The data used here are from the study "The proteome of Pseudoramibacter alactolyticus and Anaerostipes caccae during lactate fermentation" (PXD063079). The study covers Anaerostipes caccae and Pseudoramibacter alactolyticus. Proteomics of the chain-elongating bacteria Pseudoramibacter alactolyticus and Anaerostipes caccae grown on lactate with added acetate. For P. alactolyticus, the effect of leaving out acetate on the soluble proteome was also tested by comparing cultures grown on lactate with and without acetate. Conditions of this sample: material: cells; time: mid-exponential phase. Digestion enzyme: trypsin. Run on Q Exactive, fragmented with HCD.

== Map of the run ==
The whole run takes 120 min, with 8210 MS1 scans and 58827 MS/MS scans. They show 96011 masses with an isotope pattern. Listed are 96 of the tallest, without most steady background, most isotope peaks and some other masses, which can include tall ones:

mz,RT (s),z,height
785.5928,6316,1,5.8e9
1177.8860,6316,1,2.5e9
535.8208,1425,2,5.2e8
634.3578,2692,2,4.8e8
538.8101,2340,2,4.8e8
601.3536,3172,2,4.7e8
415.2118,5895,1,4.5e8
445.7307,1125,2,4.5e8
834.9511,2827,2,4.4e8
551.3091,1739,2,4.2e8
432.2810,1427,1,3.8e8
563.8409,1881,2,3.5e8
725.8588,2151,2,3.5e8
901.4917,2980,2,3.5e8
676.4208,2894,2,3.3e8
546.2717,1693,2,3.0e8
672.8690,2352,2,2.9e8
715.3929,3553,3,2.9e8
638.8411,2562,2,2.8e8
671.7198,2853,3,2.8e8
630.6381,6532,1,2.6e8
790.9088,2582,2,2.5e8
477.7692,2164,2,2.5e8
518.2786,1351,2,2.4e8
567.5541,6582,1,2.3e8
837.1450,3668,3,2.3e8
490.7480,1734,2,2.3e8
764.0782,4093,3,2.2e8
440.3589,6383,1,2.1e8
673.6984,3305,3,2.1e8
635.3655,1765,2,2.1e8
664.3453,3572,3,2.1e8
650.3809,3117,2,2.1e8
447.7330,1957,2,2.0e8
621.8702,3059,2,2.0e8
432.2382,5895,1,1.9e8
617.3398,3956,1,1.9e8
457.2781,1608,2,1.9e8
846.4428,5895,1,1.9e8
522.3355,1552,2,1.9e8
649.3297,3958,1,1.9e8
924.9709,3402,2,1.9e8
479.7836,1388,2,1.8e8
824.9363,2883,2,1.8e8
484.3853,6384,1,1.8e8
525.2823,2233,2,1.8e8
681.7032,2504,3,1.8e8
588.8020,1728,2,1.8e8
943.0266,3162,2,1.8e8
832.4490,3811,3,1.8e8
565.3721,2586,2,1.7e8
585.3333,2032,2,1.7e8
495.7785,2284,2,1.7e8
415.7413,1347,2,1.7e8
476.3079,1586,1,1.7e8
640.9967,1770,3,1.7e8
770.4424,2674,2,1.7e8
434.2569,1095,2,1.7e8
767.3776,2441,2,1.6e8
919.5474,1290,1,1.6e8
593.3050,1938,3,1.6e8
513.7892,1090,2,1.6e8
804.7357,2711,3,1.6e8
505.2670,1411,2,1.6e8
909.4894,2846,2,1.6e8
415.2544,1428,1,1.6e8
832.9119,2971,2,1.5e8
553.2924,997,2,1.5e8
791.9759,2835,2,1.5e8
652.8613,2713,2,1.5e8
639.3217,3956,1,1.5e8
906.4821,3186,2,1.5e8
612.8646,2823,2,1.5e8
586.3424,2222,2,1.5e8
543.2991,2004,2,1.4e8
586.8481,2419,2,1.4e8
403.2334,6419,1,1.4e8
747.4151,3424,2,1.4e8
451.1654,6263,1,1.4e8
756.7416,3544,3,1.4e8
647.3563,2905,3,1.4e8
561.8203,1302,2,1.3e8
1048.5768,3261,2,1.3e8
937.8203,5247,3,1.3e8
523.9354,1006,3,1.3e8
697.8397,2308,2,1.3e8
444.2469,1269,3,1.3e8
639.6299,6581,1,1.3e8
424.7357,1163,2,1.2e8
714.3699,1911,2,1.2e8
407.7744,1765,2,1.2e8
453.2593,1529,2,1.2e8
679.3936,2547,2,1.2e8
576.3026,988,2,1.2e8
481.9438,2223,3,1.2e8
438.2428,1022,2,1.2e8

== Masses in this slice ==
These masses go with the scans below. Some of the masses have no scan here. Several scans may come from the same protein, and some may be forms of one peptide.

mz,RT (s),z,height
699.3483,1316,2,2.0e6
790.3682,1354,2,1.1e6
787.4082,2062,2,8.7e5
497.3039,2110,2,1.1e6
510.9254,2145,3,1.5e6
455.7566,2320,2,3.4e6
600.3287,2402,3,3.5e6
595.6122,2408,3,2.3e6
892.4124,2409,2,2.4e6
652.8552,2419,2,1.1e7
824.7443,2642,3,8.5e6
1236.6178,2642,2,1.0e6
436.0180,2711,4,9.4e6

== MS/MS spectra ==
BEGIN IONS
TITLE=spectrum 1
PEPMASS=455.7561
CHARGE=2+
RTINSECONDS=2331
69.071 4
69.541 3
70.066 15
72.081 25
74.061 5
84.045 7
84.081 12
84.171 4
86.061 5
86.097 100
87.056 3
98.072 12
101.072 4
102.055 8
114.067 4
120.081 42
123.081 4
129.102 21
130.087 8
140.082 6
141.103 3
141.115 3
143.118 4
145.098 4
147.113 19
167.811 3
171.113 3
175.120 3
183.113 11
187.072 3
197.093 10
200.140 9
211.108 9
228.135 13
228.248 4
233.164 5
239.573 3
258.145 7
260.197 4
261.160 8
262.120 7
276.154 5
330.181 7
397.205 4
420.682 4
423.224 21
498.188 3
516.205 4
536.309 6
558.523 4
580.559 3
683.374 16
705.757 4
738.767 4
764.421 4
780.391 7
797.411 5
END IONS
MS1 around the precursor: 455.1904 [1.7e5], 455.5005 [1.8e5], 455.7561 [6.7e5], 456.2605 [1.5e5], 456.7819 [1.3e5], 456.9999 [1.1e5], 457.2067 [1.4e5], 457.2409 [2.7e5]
Call: LNFIFEK - 99%
Peak annotations: E-18 immonium 84.05, K-17 immonium 84.08, L/I immonium 86.10, N immonium 87.06, E immonium 102.06, F immonium 120.08, y1-18 129.10, y1-17 130.09, y1 147.11, a2 200.14, b2-17 211.11, b2 228.14, internal FI-28 233.16, y2-18 258.15, internal FI 261.16, internal NF 262.12, y2 276.15, y3 423.22, y4 536.31, y5 683.37, y6-17 780.39, y6 797.41

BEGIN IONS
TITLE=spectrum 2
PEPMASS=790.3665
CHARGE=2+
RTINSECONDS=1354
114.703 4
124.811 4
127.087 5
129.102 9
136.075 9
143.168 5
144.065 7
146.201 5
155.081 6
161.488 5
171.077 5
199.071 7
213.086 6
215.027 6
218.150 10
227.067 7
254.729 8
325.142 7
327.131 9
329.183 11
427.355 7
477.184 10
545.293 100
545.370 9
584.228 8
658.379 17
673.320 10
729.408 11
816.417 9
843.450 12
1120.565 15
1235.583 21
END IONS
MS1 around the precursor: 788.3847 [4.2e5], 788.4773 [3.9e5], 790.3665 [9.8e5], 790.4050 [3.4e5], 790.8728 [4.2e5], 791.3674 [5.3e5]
Call: DTQDGGYNALPTEAK - 99%
Peak annotations: y1-18 129.10, Y immonium 136.08, b2-18 199.07, y2 218.15, b3-18 327.13, y3-18 329.18, y5 545.29, y6 658.38, y13-18^2+ 673.32, y7 729.41, y8 843.45, y11 1120.57, y12 1235.58

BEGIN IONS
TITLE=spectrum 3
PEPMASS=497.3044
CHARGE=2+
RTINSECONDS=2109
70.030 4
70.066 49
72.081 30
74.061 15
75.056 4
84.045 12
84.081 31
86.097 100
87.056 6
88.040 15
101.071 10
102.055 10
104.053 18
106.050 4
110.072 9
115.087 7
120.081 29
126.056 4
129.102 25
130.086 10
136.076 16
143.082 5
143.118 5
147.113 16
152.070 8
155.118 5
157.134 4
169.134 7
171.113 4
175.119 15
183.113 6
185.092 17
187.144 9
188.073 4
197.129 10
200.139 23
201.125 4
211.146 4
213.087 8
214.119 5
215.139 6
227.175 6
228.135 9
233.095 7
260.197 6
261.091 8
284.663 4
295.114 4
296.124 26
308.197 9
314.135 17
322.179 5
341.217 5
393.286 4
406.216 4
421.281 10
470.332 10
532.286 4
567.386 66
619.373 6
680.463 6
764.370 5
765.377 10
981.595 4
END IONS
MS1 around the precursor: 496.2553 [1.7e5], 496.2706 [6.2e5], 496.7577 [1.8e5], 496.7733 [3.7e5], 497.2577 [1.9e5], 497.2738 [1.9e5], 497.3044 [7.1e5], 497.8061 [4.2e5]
Call: DPTIPPIIK - 99%
Peak annotations: P immonium 70.07, T immonium 74.06, K-17 immonium 84.08, L/I immonium 86.10, a1 88.04, y1-18 129.10, y1-17 130.09, y1 147.11, a2 185.09, internal TI-28 187.14, internal TI-18 197.13, internal IP 211.15, b2 213.09, internal TI 215.14, internal II 227.18, y2 260.20, b3-18 296.12, internal IPP 308.20, b3 314.14, internal IPPI 421.28, y4 470.33, y5 567.39

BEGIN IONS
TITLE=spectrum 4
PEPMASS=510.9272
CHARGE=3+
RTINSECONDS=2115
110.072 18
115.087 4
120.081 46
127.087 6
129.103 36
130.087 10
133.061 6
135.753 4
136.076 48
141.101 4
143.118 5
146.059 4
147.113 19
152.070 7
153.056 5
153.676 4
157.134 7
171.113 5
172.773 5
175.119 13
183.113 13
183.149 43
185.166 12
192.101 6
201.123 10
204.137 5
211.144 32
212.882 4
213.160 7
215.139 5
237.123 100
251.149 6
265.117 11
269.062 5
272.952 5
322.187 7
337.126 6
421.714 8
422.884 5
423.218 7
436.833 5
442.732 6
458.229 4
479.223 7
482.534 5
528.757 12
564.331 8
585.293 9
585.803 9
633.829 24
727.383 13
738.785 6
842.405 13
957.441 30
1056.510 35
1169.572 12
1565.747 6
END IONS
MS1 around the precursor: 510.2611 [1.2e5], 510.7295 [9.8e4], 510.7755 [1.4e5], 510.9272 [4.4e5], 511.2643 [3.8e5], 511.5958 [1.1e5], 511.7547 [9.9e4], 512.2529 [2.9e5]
Call: TYPLVDDYNKFR - 99%
Peak annotations: F immonium 120.08, Y immonium 136.08, y1 175.12, internal PL-28 183.15, internal LV-28 185.17, internal PL 211.14, internal LV 213.16, a2 237.12, b2 265.12, y2 322.19, y6^2+ 421.71, y10^3+ 422.88, y10^3+ isotope 423.22, y7^2+ 479.22, y8^2+ 528.76, y4 564.33, y9^2+ 585.29, y10^2+ 633.83, y5 727.38, y6 842.41, y7 957.44, y8 1056.51, y9 1169.57

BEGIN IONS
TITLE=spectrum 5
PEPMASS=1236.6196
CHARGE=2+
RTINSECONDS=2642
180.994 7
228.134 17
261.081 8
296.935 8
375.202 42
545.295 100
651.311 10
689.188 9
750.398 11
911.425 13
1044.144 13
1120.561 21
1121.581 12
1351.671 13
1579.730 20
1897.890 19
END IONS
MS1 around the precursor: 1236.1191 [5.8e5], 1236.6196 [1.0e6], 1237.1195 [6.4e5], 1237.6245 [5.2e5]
Call: LNFIFEKDTQDGGYNALPTEAK via the M+1 peak - 60%
Peak annotations: b2 228.13, b3 375.20, y5 545.30, y11 1120.56, b11 1351.67, y15 1579.73

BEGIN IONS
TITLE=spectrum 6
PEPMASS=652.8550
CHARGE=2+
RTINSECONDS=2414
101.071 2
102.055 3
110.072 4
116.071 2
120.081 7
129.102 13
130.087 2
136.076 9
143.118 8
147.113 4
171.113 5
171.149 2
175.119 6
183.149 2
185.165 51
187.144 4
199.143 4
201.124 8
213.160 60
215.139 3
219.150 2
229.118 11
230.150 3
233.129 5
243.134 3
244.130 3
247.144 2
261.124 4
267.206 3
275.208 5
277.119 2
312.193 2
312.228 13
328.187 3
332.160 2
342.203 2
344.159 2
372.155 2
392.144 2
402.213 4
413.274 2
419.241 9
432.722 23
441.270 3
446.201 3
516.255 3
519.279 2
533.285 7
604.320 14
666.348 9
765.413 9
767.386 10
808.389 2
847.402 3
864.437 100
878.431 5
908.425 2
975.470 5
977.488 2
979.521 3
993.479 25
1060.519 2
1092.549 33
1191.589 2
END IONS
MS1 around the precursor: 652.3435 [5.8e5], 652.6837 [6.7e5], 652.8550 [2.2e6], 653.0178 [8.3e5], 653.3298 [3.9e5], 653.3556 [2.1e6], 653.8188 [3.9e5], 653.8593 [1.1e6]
Call: LVVEPYANPFR - 99%
Peak annotations: E immonium 102.06, F immonium 120.08, Y immonium 136.08, internal VV-28 171.15, y1 175.12, a2 185.17, internal VV 199.14, internal VE-28 201.12, b2 213.16, internal VE 229.12, internal PY-28 233.13, internal PY 261.12, b3 312.23, internal VVE 328.19, internal PYA 332.16, y3-17 402.21, a4 413.27, y3 419.24, y7^2+ 432.72, b4 441.27, internal PYAN 446.20, y4-17 516.26, y4 533.29, y5 604.32, y6 767.39, y7-17 847.40, y7 864.44, y8-18 975.47, y8 993.48, y9 1092.55
Probably mixed in: AVTKFESDVTIVFEDKK, 3+, precursor 652.69. Ions: y1 147.11, b2 171.11, y2 275.21, y4 519.28, y5 666.35, y6 765.41, b8 878.43, b9 977.49

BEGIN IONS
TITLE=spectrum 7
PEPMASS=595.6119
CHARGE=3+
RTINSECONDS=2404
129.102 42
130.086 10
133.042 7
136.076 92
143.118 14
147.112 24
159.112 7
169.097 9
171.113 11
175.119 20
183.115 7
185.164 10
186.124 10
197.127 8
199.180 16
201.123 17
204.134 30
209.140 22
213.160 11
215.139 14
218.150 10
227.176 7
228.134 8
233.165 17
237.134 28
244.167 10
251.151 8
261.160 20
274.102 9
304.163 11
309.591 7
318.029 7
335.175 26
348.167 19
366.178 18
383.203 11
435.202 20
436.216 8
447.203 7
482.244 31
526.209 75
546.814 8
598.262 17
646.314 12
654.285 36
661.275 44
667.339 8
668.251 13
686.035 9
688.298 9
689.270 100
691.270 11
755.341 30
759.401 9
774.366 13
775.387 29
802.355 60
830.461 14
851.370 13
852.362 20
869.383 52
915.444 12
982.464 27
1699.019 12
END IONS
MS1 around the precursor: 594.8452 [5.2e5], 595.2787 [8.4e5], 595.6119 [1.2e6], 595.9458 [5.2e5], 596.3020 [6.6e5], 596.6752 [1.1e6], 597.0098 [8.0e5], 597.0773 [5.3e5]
Call: HVEC(+57.02)YILNTGDFMGK via the M+1 peak - 99%
Peak annotations: y1-18 129.10, y1-17 130.09, C(cam) immonium 133.04, Y immonium 136.08, y1 147.11, y2-18 186.12, internal IL-28 199.18, y2 204.13, a2 209.14, internal IL 227.18, internal LN 228.13, b2 237.13, internal TGD 274.10, y3 335.18, b3-18 348.17, b3 366.18, y8^2+ 435.20, y4 482.24, b4 526.21, y6 654.29, a5 661.28, b5 689.27, y7 755.34, b6 802.36, y8-18 851.37, y8-17 852.36, y8 869.38, b7 915.44, y9 982.46

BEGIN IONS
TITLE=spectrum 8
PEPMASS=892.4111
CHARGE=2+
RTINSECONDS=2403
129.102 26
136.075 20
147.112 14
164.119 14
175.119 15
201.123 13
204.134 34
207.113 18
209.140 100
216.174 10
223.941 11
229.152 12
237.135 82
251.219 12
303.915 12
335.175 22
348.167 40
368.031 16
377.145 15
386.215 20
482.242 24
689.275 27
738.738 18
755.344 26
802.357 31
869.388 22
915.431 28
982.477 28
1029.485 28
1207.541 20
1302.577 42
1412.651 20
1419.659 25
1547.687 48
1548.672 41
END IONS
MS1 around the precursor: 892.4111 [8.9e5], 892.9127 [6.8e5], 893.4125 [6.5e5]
Call: HVEC(+57.02)YILNTGDFMGK - 99%
Peak annotations: y1-18 129.10, Y immonium 136.08, y1 147.11, y2 204.13, a2 209.14, b2 237.14, y3 335.18, b3-18 348.17, y4 482.24, b5 689.28, y7 755.34, b6 802.36, y8 869.39, b7 915.43, y9 982.48, b8 1029.49, b11 1302.58, y13 1547.69

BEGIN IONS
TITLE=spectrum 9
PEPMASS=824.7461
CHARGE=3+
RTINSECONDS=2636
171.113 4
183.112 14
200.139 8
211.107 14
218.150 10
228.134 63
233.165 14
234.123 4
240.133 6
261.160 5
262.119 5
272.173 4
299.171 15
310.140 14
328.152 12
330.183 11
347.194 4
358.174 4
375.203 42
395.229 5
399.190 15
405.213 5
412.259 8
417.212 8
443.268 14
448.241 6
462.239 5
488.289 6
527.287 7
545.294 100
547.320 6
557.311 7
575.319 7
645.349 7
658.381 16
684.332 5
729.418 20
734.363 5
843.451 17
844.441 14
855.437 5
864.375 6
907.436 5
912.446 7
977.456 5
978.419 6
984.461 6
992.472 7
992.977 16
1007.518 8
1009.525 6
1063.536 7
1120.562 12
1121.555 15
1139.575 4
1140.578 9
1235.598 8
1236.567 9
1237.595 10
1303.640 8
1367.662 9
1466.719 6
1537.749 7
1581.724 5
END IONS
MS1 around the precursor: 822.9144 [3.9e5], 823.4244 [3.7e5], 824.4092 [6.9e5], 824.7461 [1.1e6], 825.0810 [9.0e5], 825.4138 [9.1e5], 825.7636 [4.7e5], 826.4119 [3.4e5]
Call: LNFIFEKDTQDGGYNALPTEAK via the M+1 peak - 99%
Peak annotations: a2 200.14, b2-17 211.11, y2 218.15, b2 228.13, internal FI-28 233.17, internal NF-28 234.12, internal FI 261.16, internal NF 262.12, internal NAL 299.17, internal PTE-18 310.14, internal PTE 328.15, y3 347.19, b3-17 358.17, b3 375.20, internal PTEA 399.19, internal FEK 405.21, y4 448.24, b4 488.29, y5-18 527.29, y5 545.29, y6 658.38, y7 729.42, y8 843.45, b16^2+ 907.44, y18^2+ 992.47, y18^2+ isotope 992.98, b8 1007.52, y10 1063.54, y11 1120.56, y11 isotope 1121.56, y12 1235.60

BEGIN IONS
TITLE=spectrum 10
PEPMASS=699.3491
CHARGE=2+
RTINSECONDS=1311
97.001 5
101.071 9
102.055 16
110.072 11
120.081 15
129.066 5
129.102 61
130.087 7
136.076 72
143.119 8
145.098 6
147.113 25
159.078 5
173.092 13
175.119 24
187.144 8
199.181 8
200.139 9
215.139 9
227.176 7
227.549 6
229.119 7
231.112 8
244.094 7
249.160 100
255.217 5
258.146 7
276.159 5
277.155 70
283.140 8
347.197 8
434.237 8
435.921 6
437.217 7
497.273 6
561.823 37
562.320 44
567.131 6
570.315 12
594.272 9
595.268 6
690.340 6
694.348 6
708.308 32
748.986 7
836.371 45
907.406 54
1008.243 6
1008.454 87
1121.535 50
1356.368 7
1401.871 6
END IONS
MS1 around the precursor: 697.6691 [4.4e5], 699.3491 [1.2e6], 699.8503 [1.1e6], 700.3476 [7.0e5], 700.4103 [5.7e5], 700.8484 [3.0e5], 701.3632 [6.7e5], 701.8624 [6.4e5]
Call: YLLTAQNC(+57.02)SATR - 99%
Peak annotations: Q immonium 101.07, Y immonium 136.08, internal TA-28 145.10, internal SA 159.08, internal TA 173.09, y1 175.12, internal LT-28 187.14, internal LL-28 199.18, internal LT 215.14, internal LL 227.18, a2 249.16, b2 277.16, y3 347.20, y4 434.24, b5 562.32, y5 594.27, precursor-18^2+ 690.34, y6 708.31, y7 836.37, y8 907.41, y9 1008.45, y10 1121.54

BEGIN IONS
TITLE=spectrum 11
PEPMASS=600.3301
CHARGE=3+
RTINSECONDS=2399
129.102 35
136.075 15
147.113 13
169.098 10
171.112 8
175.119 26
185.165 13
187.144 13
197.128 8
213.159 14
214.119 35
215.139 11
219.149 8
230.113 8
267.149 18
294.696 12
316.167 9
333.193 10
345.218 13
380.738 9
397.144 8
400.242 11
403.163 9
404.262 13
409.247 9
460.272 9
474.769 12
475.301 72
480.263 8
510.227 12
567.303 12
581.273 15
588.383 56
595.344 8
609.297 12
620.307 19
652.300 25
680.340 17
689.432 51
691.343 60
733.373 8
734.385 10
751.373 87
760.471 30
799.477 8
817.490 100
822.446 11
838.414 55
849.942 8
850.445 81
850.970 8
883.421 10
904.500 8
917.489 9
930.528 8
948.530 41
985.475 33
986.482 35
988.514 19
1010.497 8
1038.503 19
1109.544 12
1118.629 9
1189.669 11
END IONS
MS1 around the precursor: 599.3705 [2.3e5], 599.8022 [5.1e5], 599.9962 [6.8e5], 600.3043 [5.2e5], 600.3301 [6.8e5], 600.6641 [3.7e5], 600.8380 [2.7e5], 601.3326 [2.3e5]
Call: VN(+0.98)GSHLAAVMGATLATKR via the M+1 peak - 90%
Peak annotations: internal AV 171.11, y1 175.12, internal TL-28 187.14, internal TL-18 197.13, internal TL 215.14, internal GAT 230.11, y5^2+ 294.70, y6^2+ 345.22, y7^2+ 380.74, internal N(+0.98)GSH 397.14, y8-18^2+ 400.24, y3 404.26, y8^2+ 409.25, y9^2+ 474.77, y4 475.30, y5 588.38, y12^2+ 595.34, b6 609.30, b7 680.34, y6 689.43, b8-18 733.37, b8 751.37, y7 760.47, y8-18 799.48, y8 817.49, a9 822.45, y17^2+ 849.94, b9 850.45, y9-18 930.53, y9 948.53, b11 1038.50, b12 1109.54, y11 1118.63, y12 1189.67

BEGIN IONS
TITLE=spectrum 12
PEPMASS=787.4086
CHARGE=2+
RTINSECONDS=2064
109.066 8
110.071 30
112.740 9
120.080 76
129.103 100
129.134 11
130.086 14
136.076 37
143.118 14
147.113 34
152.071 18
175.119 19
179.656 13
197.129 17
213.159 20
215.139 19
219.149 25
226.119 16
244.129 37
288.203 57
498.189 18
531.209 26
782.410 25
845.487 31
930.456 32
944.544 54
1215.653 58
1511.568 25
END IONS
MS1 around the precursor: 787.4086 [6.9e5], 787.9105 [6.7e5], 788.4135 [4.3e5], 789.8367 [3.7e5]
Call: DDKGDVVLVTEDIR - 90%
Peak annotations: y1 175.12, y2 288.20, b5 531.21, y7 845.49, y8 944.54, y11 1215.65

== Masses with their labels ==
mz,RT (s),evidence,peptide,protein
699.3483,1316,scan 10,YLLTAQNC(+57.02)SATR,phosphoenolpyruvate carboxykinase (ATP) (B0MFK0)
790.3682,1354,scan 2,DTQDGGYNALPTEAK,phosphoenolpyruvate carboxykinase (ATP) (B0MFK0)
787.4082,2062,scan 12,DDKGDVVLVTEDIR,phosphoenolpyruvate carboxykinase (ATP) (B0MFK0)
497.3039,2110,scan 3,DPTIPPIIK,phosphoenolpyruvate carboxykinase (ATP) (B0MFK0)
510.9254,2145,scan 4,TYPLVDDYNKFR,phosphoenolpyruvate carboxykinase (ATP) (B0MFK0)
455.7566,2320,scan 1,LNFIFEK,phosphoenolpyruvate carboxykinase (ATP) (B0MFK0)
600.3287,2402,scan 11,VN(+0.98)GSHLAAVMGATLATKR via the M+1 peak,phosphoenolpyruvate carboxykinase (ATP) (B0MFK0)
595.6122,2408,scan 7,HVEC(+57.02)YILNTGDFMGK via the M+1 peak,phosphoenolpyruvate carboxykinase (ATP) (B0MFK0)
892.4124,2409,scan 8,HVEC(+57.02)YILNTGDFMGK,phosphoenolpyruvate carboxykinase (ATP) (B0MFK0)
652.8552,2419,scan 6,LVVEPYANPFR,phosphoenolpyruvate carboxykinase (ATP) (B0MFK0)
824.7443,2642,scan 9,LNFIFEKDTQDGGYNALPTEAK via the M+1 peak,phosphoenolpyruvate carboxykinase (ATP) (B0MFK0)
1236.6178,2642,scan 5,LNFIFEKDTQDGGYNALPTEAK via the M+1 peak (uncertain),"phosphoenolpyruvate carboxykinase (ATP) (B0MFK0), if the peptide is right"
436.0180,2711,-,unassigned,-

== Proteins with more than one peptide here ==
- Scans 1, 2, 3, 4, 6, 7, 8, 9, 10, 11 and 12: 10 peptides of phosphoenolpyruvate carboxykinase (ATP) (ANACAC_02536, B0MFK0, Anaerostipes caccae). These scans cover residues 318-343, 376-402, 417-439, 446-460 and 519-540 of its 555 residues. Scan 5 may belong here too.